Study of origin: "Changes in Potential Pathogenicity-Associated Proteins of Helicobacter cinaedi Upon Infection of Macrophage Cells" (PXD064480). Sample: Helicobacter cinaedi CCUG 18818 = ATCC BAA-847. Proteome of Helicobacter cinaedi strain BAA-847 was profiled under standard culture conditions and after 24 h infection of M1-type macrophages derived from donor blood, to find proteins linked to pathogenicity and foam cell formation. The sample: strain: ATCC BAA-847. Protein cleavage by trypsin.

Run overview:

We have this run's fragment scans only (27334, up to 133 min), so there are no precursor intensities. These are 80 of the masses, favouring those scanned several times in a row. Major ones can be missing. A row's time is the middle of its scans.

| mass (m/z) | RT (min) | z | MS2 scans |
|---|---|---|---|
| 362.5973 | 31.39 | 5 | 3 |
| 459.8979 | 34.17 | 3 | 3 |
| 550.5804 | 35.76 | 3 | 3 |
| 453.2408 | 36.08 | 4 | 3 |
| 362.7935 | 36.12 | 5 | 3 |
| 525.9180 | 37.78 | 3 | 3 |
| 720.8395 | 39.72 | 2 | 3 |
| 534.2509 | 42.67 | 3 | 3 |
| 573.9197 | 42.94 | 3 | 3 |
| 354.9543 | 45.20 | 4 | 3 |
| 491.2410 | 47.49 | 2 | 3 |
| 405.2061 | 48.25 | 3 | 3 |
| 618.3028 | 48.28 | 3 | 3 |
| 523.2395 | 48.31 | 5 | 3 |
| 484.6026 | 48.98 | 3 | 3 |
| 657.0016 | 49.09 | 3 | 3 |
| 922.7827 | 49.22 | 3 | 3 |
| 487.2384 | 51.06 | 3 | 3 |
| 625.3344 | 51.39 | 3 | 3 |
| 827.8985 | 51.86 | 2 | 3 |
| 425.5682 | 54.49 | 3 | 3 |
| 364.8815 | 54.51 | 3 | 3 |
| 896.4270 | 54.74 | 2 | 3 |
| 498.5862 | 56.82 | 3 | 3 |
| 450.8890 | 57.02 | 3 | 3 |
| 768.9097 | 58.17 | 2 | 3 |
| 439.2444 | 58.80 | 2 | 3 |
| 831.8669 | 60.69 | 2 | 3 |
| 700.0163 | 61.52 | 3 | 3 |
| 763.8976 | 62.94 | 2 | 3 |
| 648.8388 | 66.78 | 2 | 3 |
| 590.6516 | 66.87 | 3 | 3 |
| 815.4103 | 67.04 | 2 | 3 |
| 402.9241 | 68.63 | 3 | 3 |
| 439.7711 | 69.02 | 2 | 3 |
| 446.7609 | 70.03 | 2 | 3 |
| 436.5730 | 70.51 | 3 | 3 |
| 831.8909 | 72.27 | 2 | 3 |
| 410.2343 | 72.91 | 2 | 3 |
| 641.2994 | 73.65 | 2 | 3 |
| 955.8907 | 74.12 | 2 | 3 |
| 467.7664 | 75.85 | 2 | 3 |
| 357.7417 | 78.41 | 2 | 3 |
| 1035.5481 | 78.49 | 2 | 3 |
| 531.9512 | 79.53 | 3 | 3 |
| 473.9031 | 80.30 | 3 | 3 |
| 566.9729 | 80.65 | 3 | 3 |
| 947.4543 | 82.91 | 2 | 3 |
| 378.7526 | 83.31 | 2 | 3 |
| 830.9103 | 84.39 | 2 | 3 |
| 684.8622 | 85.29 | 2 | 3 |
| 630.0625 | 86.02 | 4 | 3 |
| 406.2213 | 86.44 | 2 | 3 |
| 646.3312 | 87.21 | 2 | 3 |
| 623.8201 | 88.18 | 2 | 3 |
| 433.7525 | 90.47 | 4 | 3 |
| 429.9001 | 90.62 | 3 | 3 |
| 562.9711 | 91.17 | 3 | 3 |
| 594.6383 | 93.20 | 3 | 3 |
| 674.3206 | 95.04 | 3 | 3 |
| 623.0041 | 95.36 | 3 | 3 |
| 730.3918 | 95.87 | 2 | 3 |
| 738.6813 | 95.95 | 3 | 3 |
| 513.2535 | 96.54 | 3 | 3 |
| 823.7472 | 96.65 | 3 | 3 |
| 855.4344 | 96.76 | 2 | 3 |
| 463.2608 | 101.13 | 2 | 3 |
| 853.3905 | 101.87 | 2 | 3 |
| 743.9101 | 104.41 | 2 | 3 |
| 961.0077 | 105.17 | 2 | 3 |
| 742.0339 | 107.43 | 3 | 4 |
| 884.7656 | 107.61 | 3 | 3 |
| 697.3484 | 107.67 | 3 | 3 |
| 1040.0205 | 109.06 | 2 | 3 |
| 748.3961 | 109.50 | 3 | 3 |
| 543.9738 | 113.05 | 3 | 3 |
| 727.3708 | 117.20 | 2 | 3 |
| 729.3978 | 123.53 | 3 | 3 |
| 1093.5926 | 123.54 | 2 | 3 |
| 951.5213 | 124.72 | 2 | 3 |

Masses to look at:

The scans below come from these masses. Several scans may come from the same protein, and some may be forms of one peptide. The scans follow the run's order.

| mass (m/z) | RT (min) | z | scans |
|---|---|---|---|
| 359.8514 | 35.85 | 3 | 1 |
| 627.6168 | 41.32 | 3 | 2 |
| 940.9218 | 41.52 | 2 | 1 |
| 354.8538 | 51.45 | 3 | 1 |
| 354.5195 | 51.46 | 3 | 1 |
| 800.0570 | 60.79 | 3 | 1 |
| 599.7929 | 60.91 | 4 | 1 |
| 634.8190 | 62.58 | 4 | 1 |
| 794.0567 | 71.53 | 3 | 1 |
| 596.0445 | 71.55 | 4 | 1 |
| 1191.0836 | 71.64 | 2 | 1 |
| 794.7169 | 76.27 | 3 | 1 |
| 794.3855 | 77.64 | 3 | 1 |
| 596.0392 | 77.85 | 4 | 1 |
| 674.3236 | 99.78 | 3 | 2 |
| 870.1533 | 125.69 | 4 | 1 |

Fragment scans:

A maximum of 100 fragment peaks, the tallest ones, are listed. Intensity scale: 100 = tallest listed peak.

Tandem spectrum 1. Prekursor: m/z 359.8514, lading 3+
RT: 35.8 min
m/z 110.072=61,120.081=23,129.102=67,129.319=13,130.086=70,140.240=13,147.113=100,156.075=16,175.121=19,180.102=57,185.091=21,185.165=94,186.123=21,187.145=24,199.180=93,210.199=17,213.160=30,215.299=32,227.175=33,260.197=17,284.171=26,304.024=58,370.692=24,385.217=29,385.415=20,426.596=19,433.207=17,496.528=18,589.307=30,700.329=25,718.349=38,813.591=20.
Marked peaks:
147.11	y1 +K
284.17	y2 +H
385.22	y3 +T
589.31	y5 +GF
718.35	y6 +E
213.16	b2 +VL
129.10	y1-H2O
130.09	y1-NH3
185.17	a2
110.07	imm H
120.08	imm F
Putative IDs:
1) VLM[Oxidation]EGFTHK: very strong
From: 2-oxoglutarate-acceptor oxidoreductase subunit OorB (oorB, A0ABN0B8A6)

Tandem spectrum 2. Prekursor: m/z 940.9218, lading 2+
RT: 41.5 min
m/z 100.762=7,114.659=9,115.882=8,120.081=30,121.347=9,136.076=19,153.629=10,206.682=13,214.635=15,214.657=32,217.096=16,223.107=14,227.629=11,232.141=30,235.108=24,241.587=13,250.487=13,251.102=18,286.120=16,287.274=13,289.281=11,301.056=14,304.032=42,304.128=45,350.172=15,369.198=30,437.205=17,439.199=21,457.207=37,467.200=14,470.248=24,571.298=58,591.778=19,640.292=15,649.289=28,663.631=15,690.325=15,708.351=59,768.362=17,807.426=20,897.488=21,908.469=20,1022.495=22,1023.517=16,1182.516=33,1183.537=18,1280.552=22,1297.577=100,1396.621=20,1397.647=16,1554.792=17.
Marked peaks:
232.14	y2 +GR
369.20	y3 +H
470.25	y4 +T
571.30	y5 +T
708.35	y6 +H
807.43	y7 +V
908.47	y8 +T
1183.54	y10 +C[Carbamidomethyl]N[Deamidated]
1297.58	y11 +N
649.29	y11++
1396.62	y12 +V
235.11	b2 +FS
1280.55	y11-NH3
640.29	y11-H2O++
217.10	b2-H2O
304.13	b3-H2O
467.20	b4-H2O
223.11	internal-SY-CO
251.10	internal-SY
350.17	internal-SYV
437.21	internal-SSYV
120.08	imm F
136.08	imm Y
Putative IDs:
1) FSSYVNC[Carbamidomethyl]N[Deamidated]TVHTTHGR: weak
From: 2-oxoglutarate-acceptor oxidoreductase subunit OorB (oorB, A0ABN0B8A6), if the peptide is right

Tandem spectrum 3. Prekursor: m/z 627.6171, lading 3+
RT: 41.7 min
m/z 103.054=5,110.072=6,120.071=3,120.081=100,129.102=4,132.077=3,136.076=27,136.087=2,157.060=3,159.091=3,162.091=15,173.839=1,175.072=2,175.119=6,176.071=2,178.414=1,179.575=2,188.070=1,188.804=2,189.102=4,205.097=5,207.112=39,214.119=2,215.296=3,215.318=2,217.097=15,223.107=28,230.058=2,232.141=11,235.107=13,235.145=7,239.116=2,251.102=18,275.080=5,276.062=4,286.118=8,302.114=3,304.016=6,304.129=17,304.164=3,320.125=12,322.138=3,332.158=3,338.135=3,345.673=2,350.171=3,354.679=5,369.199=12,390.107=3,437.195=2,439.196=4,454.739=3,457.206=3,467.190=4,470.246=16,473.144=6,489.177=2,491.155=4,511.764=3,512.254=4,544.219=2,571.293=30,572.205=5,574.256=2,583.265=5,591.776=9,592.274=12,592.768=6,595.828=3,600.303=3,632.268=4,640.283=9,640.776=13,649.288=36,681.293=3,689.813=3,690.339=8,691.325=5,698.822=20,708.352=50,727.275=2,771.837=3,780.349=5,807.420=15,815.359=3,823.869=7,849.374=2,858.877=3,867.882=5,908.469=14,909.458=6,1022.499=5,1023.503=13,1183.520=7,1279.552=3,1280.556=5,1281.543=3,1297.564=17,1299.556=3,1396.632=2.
Marked peaks:
175.12	y1 +R
232.14	y2 +G
369.20	y3 +H
470.25	y4 +T
571.29	y5 +T
708.35	y6 +H
354.68	y6++
807.42	y7 +V
908.47	y8 +T
454.74	y8++
1023.50	y9 +N[Deamidated]
512.25	y9++
1183.52	y10 +C[Carbamidomethyl]
592.27	y10++
1297.56	y11 +N
649.29	y11++
1396.63	y12 +V
698.82	y12++
780.35	y13++ +Y
823.87	y14++ +S
235.11	b2 +FS
322.14	b3 +S
690.34	y6-H2O
691.33	y6-NH3
345.67	y6-H2O++
583.27	y10-H2O++
1279.55	y11-H2O
1280.56	y11-NH3
640.28	y11-H2O++
640.78	y11-NH3++
689.81	y12-H2O++
771.84	y13-NH3++
815.36	y14-NH3++
858.88	y15-NH3++
217.10	b2-H2O
304.13	b3-H2O
467.19	b4-H2O
681.29	b6-NH3
207.11	a2
157.06	internal-SS-H2O
175.07	internal-SS
214.12	internal-VN
223.11	internal-SY-CO
251.10	internal-SY
275.08	internal-NC[Carbamidomethyl]
276.06	internal-C[Carbamidomethyl]N[Deamidated]
320.13	internal-SSY-H2O
332.16	internal-SYV-H2O
338.14	internal-SSY
350.17	internal-SYV
390.11	internal-NC[Carbamidomethyl]N[Deamidated]
489.18	internal-VNC[Carbamidomethyl]N[Deamidated]
491.16	internal-NC[Carbamidomethyl]N[Deamidated]T
110.07	imm H
120.08	imm F
136.08	imm Y
Putative IDs:
1) FSSYVNC[Carbamidomethyl]N[Deamidated]TVHTTHGR: strong
From: 2-oxoglutarate-acceptor oxidoreductase subunit OorB (oorB, A0ABN0B8A6)

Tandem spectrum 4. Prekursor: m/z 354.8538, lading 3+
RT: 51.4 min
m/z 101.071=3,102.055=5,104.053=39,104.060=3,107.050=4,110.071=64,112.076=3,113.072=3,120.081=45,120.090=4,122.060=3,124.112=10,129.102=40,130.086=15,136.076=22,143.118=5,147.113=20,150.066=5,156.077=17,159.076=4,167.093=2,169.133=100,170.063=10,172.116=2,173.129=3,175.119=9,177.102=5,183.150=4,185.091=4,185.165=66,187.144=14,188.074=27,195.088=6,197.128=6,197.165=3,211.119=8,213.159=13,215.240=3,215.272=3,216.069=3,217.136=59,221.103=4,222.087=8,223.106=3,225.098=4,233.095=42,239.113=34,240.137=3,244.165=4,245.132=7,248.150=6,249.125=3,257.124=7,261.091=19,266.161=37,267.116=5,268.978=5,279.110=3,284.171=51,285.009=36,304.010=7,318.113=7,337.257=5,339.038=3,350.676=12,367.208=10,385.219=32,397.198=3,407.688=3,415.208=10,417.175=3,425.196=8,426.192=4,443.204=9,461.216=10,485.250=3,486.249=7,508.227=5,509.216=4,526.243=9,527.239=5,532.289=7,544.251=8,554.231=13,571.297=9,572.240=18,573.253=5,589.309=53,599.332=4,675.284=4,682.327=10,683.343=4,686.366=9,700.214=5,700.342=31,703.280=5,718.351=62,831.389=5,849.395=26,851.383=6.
Marked peaks:
147.11	y1 +K
284.17	y2 +H
385.22	y3 +T
532.29	y4 +F
589.31	y5 +G
718.35	y6 +E
849.40	y7 +M
425.20	y7++
213.16	b2 +VL
129.10	y1-H2O
130.09	y1-NH3
266.16	y2-H2O
367.21	y3-H2O
571.30	y5-H2O
700.34	y6-H2O
350.68	y6-H2O++
185.17	a2
211.12	internal-TH-CO
217.14	internal-LM-CO
221.10	internal-TH-H2O
233.10	internal-ME-CO
239.11	internal-TH
245.13	internal-LM
249.13	internal-FT
261.09	internal-ME
318.11	internal-MEG
443.20	internal-GFTH
102.06	imm E
104.05	imm M
110.07	imm H
120.08	imm F
Putative IDs:
1) VLMEGFTHK as its M+1 isotope: very strong
From: 2-oxoglutarate-acceptor oxidoreductase subunit OorB (oorB, A0ABN0B8A6)

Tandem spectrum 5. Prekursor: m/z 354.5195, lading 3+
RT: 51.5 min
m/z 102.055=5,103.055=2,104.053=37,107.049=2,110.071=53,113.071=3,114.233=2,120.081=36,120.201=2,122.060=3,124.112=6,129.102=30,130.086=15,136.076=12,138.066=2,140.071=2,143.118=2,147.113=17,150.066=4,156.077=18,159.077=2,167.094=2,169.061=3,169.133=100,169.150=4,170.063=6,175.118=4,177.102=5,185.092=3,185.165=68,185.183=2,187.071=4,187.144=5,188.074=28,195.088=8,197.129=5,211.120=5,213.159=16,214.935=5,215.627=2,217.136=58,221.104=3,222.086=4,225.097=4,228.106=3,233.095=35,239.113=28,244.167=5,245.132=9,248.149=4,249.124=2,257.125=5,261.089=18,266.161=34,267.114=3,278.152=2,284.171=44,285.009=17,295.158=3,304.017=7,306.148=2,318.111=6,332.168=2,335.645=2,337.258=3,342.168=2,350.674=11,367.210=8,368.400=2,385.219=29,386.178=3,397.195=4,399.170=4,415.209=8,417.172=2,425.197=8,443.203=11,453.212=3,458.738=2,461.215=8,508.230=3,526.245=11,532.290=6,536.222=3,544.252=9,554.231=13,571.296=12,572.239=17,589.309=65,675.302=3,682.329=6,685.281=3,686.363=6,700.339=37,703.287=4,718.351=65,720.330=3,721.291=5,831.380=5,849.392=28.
Against scan 1, this peptide measures about 16.00 Da lighter. The peaks in common include that scan's b2, y1, y2, y3, y5 and y6.
Marked peaks:
147.11	y1 +K
284.17	y2 +H
385.22	y3 +T
532.29	y4 +F
589.31	y5 +G
295.16	y5++
718.35	y6 +E
849.39	y7 +M
425.20	y7++
213.16	b2 +VL
129.10	y1-H2O
130.09	y1-NH3
266.16	y2-H2O
367.21	y3-H2O
571.30	y5-H2O
700.34	y6-H2O
350.67	y6-H2O++
831.38	y7-H2O
185.17	a2
159.08	internal-EG-CO
169.06	internal-EG-H2O
187.07	internal-EG
211.12	internal-TH-CO
217.14	internal-LM-CO
221.10	internal-TH-H2O
233.10	internal-ME-CO
239.11	internal-TH
245.13	internal-LM
249.12	internal-FT
261.09	internal-ME
318.11	internal-MEG
443.20	internal-GFTH
102.06	imm E
104.05	imm M
110.07	imm H
120.08	imm F
Putative IDs:
1) VLMEGFTHK: very strong
From: 2-oxoglutarate-acceptor oxidoreductase subunit OorB (oorB, A0ABN0B8A6)

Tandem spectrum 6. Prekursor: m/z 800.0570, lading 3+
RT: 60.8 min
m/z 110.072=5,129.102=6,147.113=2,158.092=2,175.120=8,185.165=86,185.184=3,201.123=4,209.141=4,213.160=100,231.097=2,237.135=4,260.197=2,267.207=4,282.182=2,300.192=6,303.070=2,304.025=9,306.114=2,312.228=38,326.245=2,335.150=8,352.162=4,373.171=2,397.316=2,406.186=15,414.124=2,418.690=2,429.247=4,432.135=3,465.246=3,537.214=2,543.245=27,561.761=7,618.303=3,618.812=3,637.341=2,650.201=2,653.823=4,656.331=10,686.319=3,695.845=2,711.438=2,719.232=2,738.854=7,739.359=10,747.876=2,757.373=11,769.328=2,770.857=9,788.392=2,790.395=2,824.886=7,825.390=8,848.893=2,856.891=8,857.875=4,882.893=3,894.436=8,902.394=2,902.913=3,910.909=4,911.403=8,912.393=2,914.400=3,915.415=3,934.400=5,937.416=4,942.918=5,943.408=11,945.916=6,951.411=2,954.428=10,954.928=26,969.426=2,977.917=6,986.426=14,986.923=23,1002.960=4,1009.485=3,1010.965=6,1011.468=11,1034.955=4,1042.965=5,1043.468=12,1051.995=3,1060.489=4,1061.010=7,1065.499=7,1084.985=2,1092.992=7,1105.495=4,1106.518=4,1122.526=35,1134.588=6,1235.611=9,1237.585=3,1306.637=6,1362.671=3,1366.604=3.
Marked peaks:
175.12	y1 +R
335.15	y2 +C[Carbamidomethyl]
406.19	y3 +A
543.25	y4 +H
656.33	y5 +I
757.37	y6 +T
894.44	y7 +H
1065.50	y9 +GN
1122.53	y10 +G
561.76	y10++
1235.61	y11 +I
618.30	y11++
1306.64	y12 +A
653.82	y12++
770.86	y14++ +SM[Oxidation]
856.89	y16++ +GD
914.40	y17++ +D
942.92	y18++ +G
986.43	y19++ +S
1042.97	y20++ +I
213.16	b2 +VI
312.23	b3 +V
158.09	y1-NH3
739.36	y6-H2O
1105.50	y10-NH3
824.89	y16-CH4SO++
910.91	y18-CH4SO++
934.40	y18-NH3++
954.43	y19-CH4SO++
977.92	y19-NH3++
1010.97	y20-CH4SO++
185.17	a2
201.12	internal-IS
282.18	internal-VIS-H2O
300.19	internal-VIS
306.11	internal-SM[Oxidation]A
326.25	internal-IVI
373.17	internal-ISGD
110.07	imm H
825.39	y16-CH4SO++ M+1
911.40	y18-CH4SO++ M+1
954.93	y19-CH4SO++ M+1
986.92	y19++ M+1
1011.47	y20-CH4SO++ M+1
1043.47	y20++ M+1
Putative IDs:
1) VIVISGDGDSM[Oxidation]AIGGNHTIHAC[Carbamidomethyl]R as its M+2 isotope: very strong
From: 2-oxoglutarate-acceptor oxidoreductase subunit OorB (oorB, A0ABN0B8A6)

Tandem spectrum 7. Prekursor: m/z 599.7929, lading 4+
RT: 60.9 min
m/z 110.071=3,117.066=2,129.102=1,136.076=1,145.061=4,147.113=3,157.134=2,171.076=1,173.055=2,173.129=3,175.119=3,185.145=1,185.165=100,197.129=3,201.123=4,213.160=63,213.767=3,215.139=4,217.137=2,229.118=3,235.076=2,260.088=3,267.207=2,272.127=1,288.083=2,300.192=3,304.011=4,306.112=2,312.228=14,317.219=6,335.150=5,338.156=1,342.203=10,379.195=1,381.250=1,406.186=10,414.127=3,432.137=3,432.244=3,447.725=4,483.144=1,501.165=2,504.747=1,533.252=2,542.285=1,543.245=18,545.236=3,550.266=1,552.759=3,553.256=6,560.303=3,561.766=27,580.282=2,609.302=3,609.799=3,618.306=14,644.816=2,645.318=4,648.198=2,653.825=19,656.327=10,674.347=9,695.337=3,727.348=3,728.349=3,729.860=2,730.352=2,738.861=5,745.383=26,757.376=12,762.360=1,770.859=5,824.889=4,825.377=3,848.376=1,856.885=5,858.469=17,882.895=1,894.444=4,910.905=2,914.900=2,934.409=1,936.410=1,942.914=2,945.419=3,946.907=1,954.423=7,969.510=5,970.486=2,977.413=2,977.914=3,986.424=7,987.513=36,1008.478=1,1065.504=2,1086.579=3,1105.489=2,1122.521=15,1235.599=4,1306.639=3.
Marked peaks:
175.12	y1 +R
335.15	y2 +C[Carbamidomethyl]
406.19	y3 +A
543.25	y4 +H
272.13	y4++
656.33	y5 +I
757.38	y6 +T
379.20	y6++
894.44	y7 +H
447.73	y7++
1008.48	y8 +N
504.75	y8++
1065.50	y9 +G
533.25	y9++
1122.52	y10 +G
561.77	y10++
1235.60	y11 +I
618.31	y11++
1306.64	y12 +A
653.83	y12++
727.35	y13++ +M[Oxidation]
770.86	y14++ +S
856.89	y16++ +GD
942.91	y18++ +GD
986.42	y19++ +S
213.16	b2 +VI
312.23	b3 +V
1105.49	y10-NH3
552.76	y10-H2O++
553.26	y10-NH3++
609.30	y11-H2O++
609.80	y11-NH3++
644.82	y12-H2O++
645.32	y12-NH3++
738.86	y14-CH4SO++
824.89	y16-CH4SO++
848.38	y16-NH3++
910.91	y18-CH4SO++
954.42	y19-CH4SO++
977.41	y19-H2O++
977.91	y19-NH3++
185.17	a2
117.07	internal-SG-CO
145.06	internal-SG
173.06	internal-GD
173.13	internal-IS-CO
197.13	internal-TI-H2O
201.12	internal-IS
215.14	internal-TI
235.08	internal-SM[Oxidation]
260.09	internal-SGD
288.08	internal-DGD
300.19	internal-VIS
306.11	internal-SM[Oxidation]A
110.07	imm H
Putative IDs:
1) VIVISGDGDSM[Oxidation]AIGGNHTIHAC[Carbamidomethyl]R: very strong
From: 2-oxoglutarate-acceptor oxidoreductase subunit OorB (oorB, A0ABN0B8A6)

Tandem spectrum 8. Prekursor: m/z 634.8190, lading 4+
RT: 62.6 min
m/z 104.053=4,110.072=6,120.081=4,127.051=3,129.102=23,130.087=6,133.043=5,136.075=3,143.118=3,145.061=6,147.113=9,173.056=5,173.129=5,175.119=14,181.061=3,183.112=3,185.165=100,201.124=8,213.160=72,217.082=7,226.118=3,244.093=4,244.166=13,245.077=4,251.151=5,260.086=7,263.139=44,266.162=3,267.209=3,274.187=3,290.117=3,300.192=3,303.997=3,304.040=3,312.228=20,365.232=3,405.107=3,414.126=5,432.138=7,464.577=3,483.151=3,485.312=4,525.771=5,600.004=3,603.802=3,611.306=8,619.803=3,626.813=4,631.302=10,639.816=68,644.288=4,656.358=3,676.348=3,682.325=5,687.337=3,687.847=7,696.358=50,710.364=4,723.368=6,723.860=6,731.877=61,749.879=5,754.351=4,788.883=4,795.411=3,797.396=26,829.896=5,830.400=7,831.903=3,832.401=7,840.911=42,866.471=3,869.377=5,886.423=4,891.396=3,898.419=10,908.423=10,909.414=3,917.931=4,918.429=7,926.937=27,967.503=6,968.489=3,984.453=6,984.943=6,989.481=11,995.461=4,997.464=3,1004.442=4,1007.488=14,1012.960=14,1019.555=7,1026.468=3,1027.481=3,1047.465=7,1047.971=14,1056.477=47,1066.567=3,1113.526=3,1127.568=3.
Compared with scan 7, this peptide measures about 140.10 Da heavier. Recurring here: that scan's b2, b3 and y1. Shifted by that mass, divided by the ion's charge: scan 7's y13++ to 797.40 (y14++ here), y14++ to 840.91 (y15++ here), y16++ to 926.94 (y17++ here), y18++ to 1012.96 (y19++ here), y19++ to 1056.48 (y20++ here).
Marked peaks:
175.12	y1 +R
525.77	y8++
611.31	y10++ +GN
639.82	y11++ +G
696.36	y12++ +I
464.58	y12+++
731.88	y13++ +A
797.40	y14++ +M
840.91	y15++ +S
898.42	y16++ +D
926.94	y17++ +G
984.45	y18++ +D
1012.96	y19++ +G
1056.48	y20++ +S
213.16	b2 +VI
312.23	b3 +V
682.33	y5-NH3
795.41	y6-NH3
631.30	y11-NH3++
687.85	y12-NH3++
723.37	y13-NH3++
788.88	y14-NH3++
831.90	y15-H2O++
832.40	y15-NH3++
917.93	y17-H2O++
918.43	y17-NH3++
1004.44	y19-NH3++
1047.47	y20-H2O++
1047.97	y20-NH3++
185.17	a2
127.05	internal-SG-H2O
145.06	internal-SG
173.06	internal-GD
173.13	internal-IS-CO
183.11	internal-IS-H2O
201.12	internal-IS
251.15	internal-IH
260.09	internal-SGD
290.12	internal-SMA
300.19	internal-VIS
104.05	imm M
110.07	imm H
133.04	imm C(cam)
Putative IDs:
1) VIVISGDGDSMAIGGNHTIHAC[Carbamidomethyl]RR: very strong
From: 2-oxoglutarate-acceptor oxidoreductase subunit OorB (oorB, A0ABN0B8A6)

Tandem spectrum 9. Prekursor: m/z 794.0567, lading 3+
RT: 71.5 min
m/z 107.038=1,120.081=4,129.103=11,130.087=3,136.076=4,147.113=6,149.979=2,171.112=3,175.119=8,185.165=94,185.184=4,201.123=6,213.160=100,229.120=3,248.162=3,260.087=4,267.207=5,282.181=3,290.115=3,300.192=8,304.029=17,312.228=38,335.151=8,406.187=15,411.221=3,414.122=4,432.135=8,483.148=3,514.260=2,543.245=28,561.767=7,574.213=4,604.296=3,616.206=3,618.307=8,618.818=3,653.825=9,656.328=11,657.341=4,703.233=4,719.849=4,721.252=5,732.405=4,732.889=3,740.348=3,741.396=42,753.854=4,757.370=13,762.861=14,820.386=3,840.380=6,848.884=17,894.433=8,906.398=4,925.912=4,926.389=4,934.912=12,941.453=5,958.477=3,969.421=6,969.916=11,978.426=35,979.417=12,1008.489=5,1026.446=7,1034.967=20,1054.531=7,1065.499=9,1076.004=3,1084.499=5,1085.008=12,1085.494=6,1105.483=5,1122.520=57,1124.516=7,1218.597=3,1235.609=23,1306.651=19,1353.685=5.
Relative to scan 7, the neutral mass is about 15.99 Da lighter. Shared peaks include that scan's y8, y9, y10, y10++, y11, y11++, y12 and y12++. Moved by the same mass, divided by the ion's charge: scan 7's y14++ to 762.86, y16++ to 848.88, y18++ to 934.91, y19++ to 978.43.
Marked peaks:
175.12	y1 +R
335.15	y2 +C[Carbamidomethyl]
406.19	y3 +A
543.25	y4 +H
656.33	y5 +I
757.37	y6 +T
894.43	y7 +H
1008.49	y8 +N
1065.50	y9 +G
1122.52	y10 +G
561.77	y10++
1235.61	y11 +I
618.31	y11++
1306.65	y12 +A
653.83	y12++
762.86	y14++ +SM
848.88	y16++ +GD
906.40	y17++ +D
934.91	y18++ +G
978.43	y19++ +S
1034.97	y20++ +I
1084.50	y21++ +V
213.16	b2 +VI
312.23	b3 +V
740.35	y6-NH3
1105.48	y10-NH3
753.85	y14-H2O++
840.38	y16-NH3++
925.91	y18-H2O++
926.39	y18-NH3++
969.42	y19-H2O++
969.92	y19-NH3++
1026.45	y20-NH3++
185.17	a2
171.11	internal-IG
201.12	internal-IS
260.09	internal-SGD
282.18	internal-VIS-H2O
290.12	internal-SMA
300.19	internal-VIS
1085.01	y21++ M+1
Putative IDs:
1) VIVISGDGDSMAIGGNHTIHAC[Carbamidomethyl]R: very strong
From: 2-oxoglutarate-acceptor oxidoreductase subunit OorB (oorB, A0ABN0B8A6)

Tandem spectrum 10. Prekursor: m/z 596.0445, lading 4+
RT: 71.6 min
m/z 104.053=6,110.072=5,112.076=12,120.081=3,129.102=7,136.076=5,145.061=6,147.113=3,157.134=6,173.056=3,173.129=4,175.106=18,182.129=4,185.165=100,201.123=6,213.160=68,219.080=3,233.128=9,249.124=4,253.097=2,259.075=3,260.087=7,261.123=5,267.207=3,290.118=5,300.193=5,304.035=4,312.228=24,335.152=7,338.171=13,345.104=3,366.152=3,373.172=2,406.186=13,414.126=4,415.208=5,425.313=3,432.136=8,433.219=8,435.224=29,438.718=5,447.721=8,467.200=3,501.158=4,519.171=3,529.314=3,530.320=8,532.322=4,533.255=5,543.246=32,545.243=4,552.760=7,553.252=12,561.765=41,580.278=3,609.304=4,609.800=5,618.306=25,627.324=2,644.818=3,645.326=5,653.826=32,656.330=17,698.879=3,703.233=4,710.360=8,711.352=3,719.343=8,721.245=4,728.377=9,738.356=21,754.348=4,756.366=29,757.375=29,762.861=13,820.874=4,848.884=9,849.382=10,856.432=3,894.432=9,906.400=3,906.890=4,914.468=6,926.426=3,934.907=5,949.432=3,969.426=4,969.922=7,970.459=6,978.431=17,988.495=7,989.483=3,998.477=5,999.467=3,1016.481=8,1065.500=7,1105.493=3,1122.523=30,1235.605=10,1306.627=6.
Marked peaks:
335.15	y2 +C[Carbamidomethyl]R
406.19	y3 +A
543.25	y4 +H
656.33	y5 +I
757.38	y6 +T
894.43	y7 +H
447.72	y7++
1065.50	y9 +GN
533.26	y9++
1122.52	y10 +G
561.77	y10++
1235.61	y11 +I
618.31	y11++
653.83	y12++ +A
719.34	y13++ +M
762.86	y14++ +S
848.88	y16++ +GD
906.40	y17++ +D
934.91	y18++ +G
978.43	y19++ +S
213.16	b2 +VI
312.23	b3 +V
425.31	b4 +I
856.43	b9
438.72	y7-H2O++
1105.49	y10-NH3
552.76	y10-H2O++
553.25	y10-NH3++
609.30	y11-H2O++
609.80	y11-NH3++
644.82	y12-H2O++
754.35	y14-NH3++
969.43	y19-H2O++
185.17	a2
145.06	internal-SG
173.06	internal-GD
173.13	internal-IS-CO
201.12	internal-IS
219.08	internal-SM
260.09	internal-SGD
290.12	internal-SMA
300.19	internal-VIS
345.10	internal-GDGD
366.15	internal-GGNH
373.17	internal-ISGD
104.05	imm M
110.07	imm H
645.33	y12-H2O++ M+1
849.38	y16++ M+1
969.92	y19-H2O++ M+1
Putative IDs:
1) VIVISGDGDSMAIGGNHTIHAC[Carbamidomethyl]R as its M+1 isotope: very strong
From: 2-oxoglutarate-acceptor oxidoreductase subunit OorB (oorB, A0ABN0B8A6)

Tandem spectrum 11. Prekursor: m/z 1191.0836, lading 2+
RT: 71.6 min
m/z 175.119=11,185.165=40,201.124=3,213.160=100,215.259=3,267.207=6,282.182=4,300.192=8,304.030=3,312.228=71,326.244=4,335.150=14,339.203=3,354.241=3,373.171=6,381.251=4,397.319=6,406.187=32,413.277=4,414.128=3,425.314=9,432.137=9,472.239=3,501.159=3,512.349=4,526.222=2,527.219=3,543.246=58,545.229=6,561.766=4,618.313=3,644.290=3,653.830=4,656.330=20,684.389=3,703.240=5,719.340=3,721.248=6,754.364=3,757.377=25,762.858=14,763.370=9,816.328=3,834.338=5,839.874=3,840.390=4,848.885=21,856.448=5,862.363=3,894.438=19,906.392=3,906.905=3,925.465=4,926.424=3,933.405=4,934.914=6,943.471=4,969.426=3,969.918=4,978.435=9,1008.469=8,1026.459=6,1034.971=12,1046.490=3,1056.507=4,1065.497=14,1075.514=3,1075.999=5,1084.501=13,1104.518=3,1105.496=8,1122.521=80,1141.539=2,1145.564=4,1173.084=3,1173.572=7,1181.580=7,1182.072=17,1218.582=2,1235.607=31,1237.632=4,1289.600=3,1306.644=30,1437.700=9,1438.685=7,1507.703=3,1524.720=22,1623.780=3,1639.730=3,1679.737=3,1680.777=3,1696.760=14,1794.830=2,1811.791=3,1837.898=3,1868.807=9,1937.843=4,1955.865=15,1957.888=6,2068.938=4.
Marked peaks:
175.12	y1 +R
335.15	y2 +C[Carbamidomethyl]
406.19	y3 +A
543.25	y4 +H
656.33	y5 +I
757.38	y6 +T
894.44	y7 +H
1008.47	y8 +N
1065.50	y9 +G
1122.52	y10 +G
1235.61	y11 +I
618.31	y11++
1306.64	y12 +A
653.83	y12++
1437.70	y13 +M
719.34	y13++
1524.72	y14 +S
762.86	y14++
1639.73	y15 +D
1696.76	y16 +G
848.89	y16++
1811.79	y17 +D
906.39	y17++
1868.81	y18 +G
934.91	y18++
1955.87	y19 +S
978.44	y19++
2068.94	y20 +I
1034.97	y20++
1084.50	y21++ +V
213.16	b2 +VI
312.23	b3 +V
425.31	b4 +I
512.35	b5 +S
684.39	b7 +GD
856.45	b9 +GD
943.47	b10 +S
1145.56	b12 +MA
1623.78	b17
1837.90	b19 +TI
526.22	y4-NH3
1104.52	y10-H2O
1105.50	y10-NH3
1218.58	y11-NH3
1289.60	y12-NH3
1507.70	y14-NH3
1679.74	y16-NH3
839.87	y16-H2O++
1937.84	y19-H2O
969.43	y19-H2O++
969.92	y19-NH3++
1026.46	y20-NH3++
1075.51	y21-H2O++
1076.00	y21-NH3++
925.47	b10-H2O
1056.51	b11-H2O
185.17	a2
397.32	a4
1181.58	parent-H2O++
1182.07	parent-NH3++
201.12	internal-IS
282.18	internal-VIS-H2O
300.19	internal-VIS
326.24	internal-IVI
373.17	internal-ISGD
413.28	internal-IVIS
Putative IDs:
1) VIVISGDGDSMAIGGNHTIHAC[Carbamidomethyl]R as its M+1 isotope: very strong
From: 2-oxoglutarate-acceptor oxidoreductase subunit OorB (oorB, A0ABN0B8A6)

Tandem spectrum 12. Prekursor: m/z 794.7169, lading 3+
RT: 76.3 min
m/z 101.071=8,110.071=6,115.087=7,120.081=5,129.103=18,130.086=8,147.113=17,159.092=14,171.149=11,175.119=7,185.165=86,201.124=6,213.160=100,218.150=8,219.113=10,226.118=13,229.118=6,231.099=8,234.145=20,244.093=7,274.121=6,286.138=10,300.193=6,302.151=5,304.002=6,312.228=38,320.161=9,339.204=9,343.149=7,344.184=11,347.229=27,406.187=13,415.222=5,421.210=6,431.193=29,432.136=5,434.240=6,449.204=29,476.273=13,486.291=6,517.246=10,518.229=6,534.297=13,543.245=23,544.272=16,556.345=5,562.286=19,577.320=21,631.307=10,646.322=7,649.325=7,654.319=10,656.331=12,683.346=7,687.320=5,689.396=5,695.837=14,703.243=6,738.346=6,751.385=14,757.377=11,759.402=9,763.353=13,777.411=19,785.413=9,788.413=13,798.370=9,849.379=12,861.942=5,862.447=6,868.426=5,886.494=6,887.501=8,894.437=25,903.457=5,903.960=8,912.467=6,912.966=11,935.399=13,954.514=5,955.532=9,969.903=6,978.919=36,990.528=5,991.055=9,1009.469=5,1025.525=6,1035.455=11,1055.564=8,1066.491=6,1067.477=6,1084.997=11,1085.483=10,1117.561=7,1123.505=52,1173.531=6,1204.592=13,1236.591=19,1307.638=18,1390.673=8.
Marked peaks:
175.12	y1 +R
406.19	y3 +AC[Carbamidomethyl]
543.25	y4 +H
656.33	y5 +I
757.38	y6 +T
894.44	y7 +H
1009.47	y8 +N[Deamidated]
1066.49	y9 +G
1123.51	y10 +G
1236.59	y11 +I
1307.64	y12 +A
654.32	y12++
763.35	y14++ +SM
849.38	y16++ +GD
935.40	y18++ +GD
978.92	y19++ +S
1035.46	y20++ +I
1085.00	y21++ +V
213.16	b2 +VI
312.23	b3 +V
185.17	a2
201.12	internal-IS
300.19	internal-VIS
110.07	imm H
Putative IDs:
1) VIVISGDGDSMAIGGN[Deamidated]HTIHAC[Carbamidomethyl]R as its M+1 isotope: strong
From: 2-oxoglutarate-acceptor oxidoreductase subunit OorB (oorB, A0ABN0B8A6)

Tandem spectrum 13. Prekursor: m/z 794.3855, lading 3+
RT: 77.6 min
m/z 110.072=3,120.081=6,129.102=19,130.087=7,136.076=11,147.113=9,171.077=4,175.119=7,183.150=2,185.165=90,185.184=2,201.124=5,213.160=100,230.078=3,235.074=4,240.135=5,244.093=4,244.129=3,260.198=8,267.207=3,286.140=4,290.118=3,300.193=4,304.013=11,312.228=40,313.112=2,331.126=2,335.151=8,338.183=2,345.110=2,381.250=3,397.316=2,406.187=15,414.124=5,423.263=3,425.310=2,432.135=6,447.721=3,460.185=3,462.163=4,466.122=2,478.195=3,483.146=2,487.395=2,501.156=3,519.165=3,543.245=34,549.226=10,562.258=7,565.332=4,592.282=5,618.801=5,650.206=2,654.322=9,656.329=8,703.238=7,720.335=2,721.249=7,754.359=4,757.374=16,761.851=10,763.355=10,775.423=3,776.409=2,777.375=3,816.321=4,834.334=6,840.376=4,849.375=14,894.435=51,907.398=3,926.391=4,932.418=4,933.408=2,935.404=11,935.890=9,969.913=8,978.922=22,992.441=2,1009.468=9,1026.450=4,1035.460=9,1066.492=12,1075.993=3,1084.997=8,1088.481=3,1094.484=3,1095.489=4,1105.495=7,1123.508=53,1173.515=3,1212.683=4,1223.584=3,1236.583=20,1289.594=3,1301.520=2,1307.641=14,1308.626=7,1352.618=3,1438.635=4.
Relative to scan 9, this peptide measures about 0.99 Da heavier. Shared peaks include scan 9's b3, y1, y2, y3, y4, y5, y6 and y7. Shifted by that mass, divided by the ion's charge: that scan's y8 to 1009.47, y9 to 1066.49, y10 to 1123.51, y10++ to 562.26, y11 to 1236.58.
Marked peaks:
175.12	y1 +R
335.15	y2 +C[Carbamidomethyl]
406.19	y3 +A
543.25	y4 +H
656.33	y5 +I
757.37	y6 +T
894.44	y7 +H
447.72	y7++
1009.47	y8 +N[Deamidated]
1066.49	y9 +G
1123.51	y10 +G
562.26	y10++
1236.58	y11 +I
618.80	y11++
1307.64	y12 +A
654.32	y12++
763.36	y14++ +SM
849.38	y16++ +GD
935.40	y18++ +GD
978.92	y19++ +S
1035.46	y20++ +I
1085.00	y21++ +V
213.16	b2 +VI
312.23	b3 +V
425.31	b4 +I
992.44	y8-NH3
1105.50	y10-H2O
754.36	y14-H2O++
840.38	y16-H2O++
926.39	y18-H2O++
969.91	y19-H2O++
1026.45	y20-H2O++
1075.99	y21-H2O++
1095.49	b22-NH3++
185.17	a2
397.32	a4
201.12	internal-IS
230.08	internal-GDG
290.12	internal-SMA
300.19	internal-VIS
110.07	imm H
Putative IDs:
1) VIVISGDGDSMAIGGN[Deamidated]HTIHAC[Carbamidomethyl]R: very strong
From: 2-oxoglutarate-acceptor oxidoreductase subunit OorB (oorB, A0ABN0B8A6)

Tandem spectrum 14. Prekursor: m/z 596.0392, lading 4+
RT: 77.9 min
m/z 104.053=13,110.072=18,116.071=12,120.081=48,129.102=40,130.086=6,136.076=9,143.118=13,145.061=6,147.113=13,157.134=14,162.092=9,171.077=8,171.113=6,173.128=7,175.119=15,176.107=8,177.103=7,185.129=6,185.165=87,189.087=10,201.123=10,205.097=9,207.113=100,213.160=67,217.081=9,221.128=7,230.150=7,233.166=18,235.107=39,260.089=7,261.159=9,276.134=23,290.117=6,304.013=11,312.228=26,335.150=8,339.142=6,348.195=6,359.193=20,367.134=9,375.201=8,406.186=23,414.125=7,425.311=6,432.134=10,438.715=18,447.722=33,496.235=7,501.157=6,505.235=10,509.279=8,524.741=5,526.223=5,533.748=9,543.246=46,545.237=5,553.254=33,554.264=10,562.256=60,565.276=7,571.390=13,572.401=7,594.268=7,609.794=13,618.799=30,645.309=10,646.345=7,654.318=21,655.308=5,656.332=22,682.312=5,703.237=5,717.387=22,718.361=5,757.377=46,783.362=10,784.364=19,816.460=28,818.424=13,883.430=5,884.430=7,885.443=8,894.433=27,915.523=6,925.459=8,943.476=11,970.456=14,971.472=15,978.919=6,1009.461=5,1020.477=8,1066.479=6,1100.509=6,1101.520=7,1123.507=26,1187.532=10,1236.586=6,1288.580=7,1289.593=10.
The same neutral mass as scan 13, at another charge and at about the same time. Recurring here: that scan's y8, y9, y10, y10++, y11, y11++, y12++ and y19++.
Marked peaks:
175.12	y1 +R
335.15	y2 +C[Carbamidomethyl]
406.19	y3 +A
543.25	y4 +H
656.33	y5 +I
757.38	y6 +T
894.43	y7 +H
447.72	y7++
1009.46	y8 +N[Deamidated]
505.24	y8++
1066.48	y9 +G
533.75	y9++
1123.51	y10 +G
562.26	y10++
1236.59	y11 +I
618.80	y11++
654.32	y12++ +A
978.92	y19++
213.16	b2 +VI
312.23	b3 +V
425.31	b4 +I
943.48	b10
526.22	y4-NH3
438.72	y7-H2O++
496.24	y8-H2O++
524.74	y9-H2O++
553.25	y10-H2O++
609.79	y11-H2O++
645.31	y12-H2O++
925.46	b10-H2O
185.17	a2
143.12	internal-IG-CO
145.06	internal-SG
157.13	internal-AI-CO
171.11	internal-IG
173.13	internal-IS-CO
185.13	internal-AI
201.12	internal-IS
260.09	internal-SGD
290.12	internal-SMA
367.13	internal-GGN[Deamidated]H
104.05	imm M
110.07	imm H
Putative IDs:
1) VIVISGDGDSMAIGGN[Deamidated]HTIHAC[Carbamidomethyl]R: very strong
From: 2-oxoglutarate-acceptor oxidoreductase subunit OorB (oorB, A0ABN0B8A6)

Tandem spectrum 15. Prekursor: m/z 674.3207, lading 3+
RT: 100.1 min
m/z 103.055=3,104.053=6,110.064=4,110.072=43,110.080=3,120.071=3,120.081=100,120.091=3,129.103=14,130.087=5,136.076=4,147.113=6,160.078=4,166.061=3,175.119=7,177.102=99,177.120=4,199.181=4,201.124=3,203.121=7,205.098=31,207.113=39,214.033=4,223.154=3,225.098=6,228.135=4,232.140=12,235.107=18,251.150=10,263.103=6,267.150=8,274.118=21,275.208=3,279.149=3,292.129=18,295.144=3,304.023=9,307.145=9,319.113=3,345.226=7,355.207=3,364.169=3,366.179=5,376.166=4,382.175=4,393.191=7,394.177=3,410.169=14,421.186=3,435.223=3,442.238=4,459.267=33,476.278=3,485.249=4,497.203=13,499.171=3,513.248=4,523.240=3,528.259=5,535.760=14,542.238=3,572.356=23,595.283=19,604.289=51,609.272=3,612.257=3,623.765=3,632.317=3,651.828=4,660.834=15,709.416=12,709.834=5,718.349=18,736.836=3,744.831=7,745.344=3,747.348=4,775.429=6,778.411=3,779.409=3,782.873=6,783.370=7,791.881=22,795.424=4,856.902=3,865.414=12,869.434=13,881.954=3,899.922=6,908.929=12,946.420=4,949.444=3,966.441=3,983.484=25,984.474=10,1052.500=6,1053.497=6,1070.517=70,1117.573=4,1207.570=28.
Marked peaks:
175.12	y1 +R
232.14	y2 +G
345.23	y3 +L
459.27	y4 +N
572.36	y5 +I
709.42	y6 +H
355.21	y6++
869.43	y7 +C[Carbamidomethyl]
435.22	y7++
983.48	y8 +N
1070.52	y9 +S
535.76	y9++
1207.57	y10 +H
604.29	y10++
660.83	y11++ +I
718.35	y12++ +D
791.88	y13++ +F
865.41	y14++ +F
908.93	y15++ +S
205.10	b2 +GF
292.13	b3 +S
442.24	y4-NH3
1052.50	y9-H2O
1053.50	y9-NH3
595.28	y10-H2O++
651.83	y11-H2O++
709.83	y12-NH3++
782.87	y13-H2O++
783.37	y13-NH3++
856.90	y14-NH3++
899.92	y15-H2O++
274.12	b3-H2O
421.19	b4-H2O
177.10	a2
207.11	internal-FS-CO
223.15	internal-IH-CO
225.10	internal-HS
228.14	internal-IN
235.11	internal-FS
251.15	internal-IH
263.10	internal-FD
267.15	internal-FF-CO
295.14	internal-FF
366.18	internal-DIH
382.18	internal-FSF
410.17	internal-FFD
497.20	internal-SFFD
499.17	internal-HSNC[Carbamidomethyl]
513.25	internal-FDIH
110.07	imm H
120.08	imm F
Putative IDs:
1) GFSFFDIHSNC[Carbamidomethyl]HINLGR: very strong
From: 2-oxoglutarate-acceptor oxidoreductase subunit OorB (oorB, A0ABN0B8A6)

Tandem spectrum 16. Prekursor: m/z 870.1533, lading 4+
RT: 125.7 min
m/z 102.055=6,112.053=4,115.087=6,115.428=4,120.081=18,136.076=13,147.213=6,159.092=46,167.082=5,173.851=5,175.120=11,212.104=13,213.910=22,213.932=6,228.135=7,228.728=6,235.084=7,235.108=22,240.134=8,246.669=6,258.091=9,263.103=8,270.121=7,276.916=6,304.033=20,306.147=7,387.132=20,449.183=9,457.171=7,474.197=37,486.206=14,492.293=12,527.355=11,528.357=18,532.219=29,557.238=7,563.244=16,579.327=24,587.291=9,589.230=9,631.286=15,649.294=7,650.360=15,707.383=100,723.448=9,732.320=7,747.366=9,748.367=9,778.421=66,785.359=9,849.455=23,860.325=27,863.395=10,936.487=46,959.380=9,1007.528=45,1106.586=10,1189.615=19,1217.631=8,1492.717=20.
Marked peaks:
175.12	y1 +R
492.29	y4 +FVA
579.33	y5 +S
650.36	y6 +A
707.38	y7 +G
778.42	y8 +A
849.46	y9 +A
936.49	y10 +S
1007.53	y11 +A
1106.59	y12 +V
1492.72	y15 +PC[Carbamidomethyl]E
263.10	b2 +DF
449.18	b3 +W
649.29	b5 +TV
1217.63	y13-H2O
532.22	b4-H2O
631.29	b5-H2O
235.11	a2
212.10	internal-PN
228.14	internal-NI
258.09	internal-PC[Carbamidomethyl]
306.15	internal-ASF
387.13	internal-PC[Carbamidomethyl]E
474.20	internal-DPNF
557.24	internal-PC[Carbamidomethyl]EVA
102.06	imm E
120.08	imm F
136.08	imm Y
159.09	imm W
Putative IDs:
1) DFWTVTAQYGNIDPNFDPC[Carbamidomethyl]EVASAAGASFVAR as its M+1 isotope: strong
From: 2-oxoglutarate-acceptor oxidoreductase subunit OorB (oorB, A0ABN0B8A6)

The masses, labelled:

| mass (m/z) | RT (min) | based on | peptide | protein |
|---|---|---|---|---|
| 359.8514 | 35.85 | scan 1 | VLM[Oxidation]EGFTHK | oorB |
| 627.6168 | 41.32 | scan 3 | FSSYVNC[Carbamidomethyl]N[Deamidated]TVHTTHGR | oorB |
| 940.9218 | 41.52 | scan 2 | FSSYVNC[Carbamidomethyl]N[Deamidated]TVHTTHGR (only a guess) | oorB, if the peptide is right |
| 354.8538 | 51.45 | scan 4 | VLMEGFTHK as its M+1 isotope | oorB |
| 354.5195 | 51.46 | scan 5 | VLMEGFTHK | oorB |
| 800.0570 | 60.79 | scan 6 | VIVISGDGDSM[Oxidation]AIGGNHTIHAC[Carbamidomethyl]R as its M+2 isotope | oorB |
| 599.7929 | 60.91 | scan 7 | VIVISGDGDSM[Oxidation]AIGGNHTIHAC[Carbamidomethyl]R | oorB |
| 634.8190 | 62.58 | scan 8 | VIVISGDGDSMAIGGNHTIHAC[Carbamidomethyl]RR | oorB |
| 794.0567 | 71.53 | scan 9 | VIVISGDGDSMAIGGNHTIHAC[Carbamidomethyl]R | oorB |
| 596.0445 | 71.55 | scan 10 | VIVISGDGDSMAIGGNHTIHAC[Carbamidomethyl]R as its M+1 isotope | oorB |
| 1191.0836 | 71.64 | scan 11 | VIVISGDGDSMAIGGNHTIHAC[Carbamidomethyl]R as its M+1 isotope | oorB |
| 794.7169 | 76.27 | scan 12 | VIVISGDGDSMAIGGN[Deamidated]HTIHAC[Carbamidomethyl]R as its M+1 isotope | oorB |
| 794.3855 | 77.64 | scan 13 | VIVISGDGDSMAIGGN[Deamidated]HTIHAC[Carbamidomethyl]R | oorB |
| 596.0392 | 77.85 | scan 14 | VIVISGDGDSMAIGGN[Deamidated]HTIHAC[Carbamidomethyl]R | oorB |
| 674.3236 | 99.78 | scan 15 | GFSFFDIHSNC[Carbamidomethyl]HINLGR | oorB |
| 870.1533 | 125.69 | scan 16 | DFWTVTAQYGNIDPNFDPC[Carbamidomethyl]EVASAAGASFVAR as its M+1 isotope | oorB |

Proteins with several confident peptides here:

- Scans 1, 3, 4, 5, 6, 7, 8, 9, 10, 11, 12, 13, 14, 15 and 16: 6 peptides of 2-oxoglutarate-acceptor oxidoreductase subunit OorB (oorB, A0ABN0B8A6). These scans cover residues 57-72, 89-112, 140-171 and 183-208 of its 275 residues. Scan 2 may belong here too.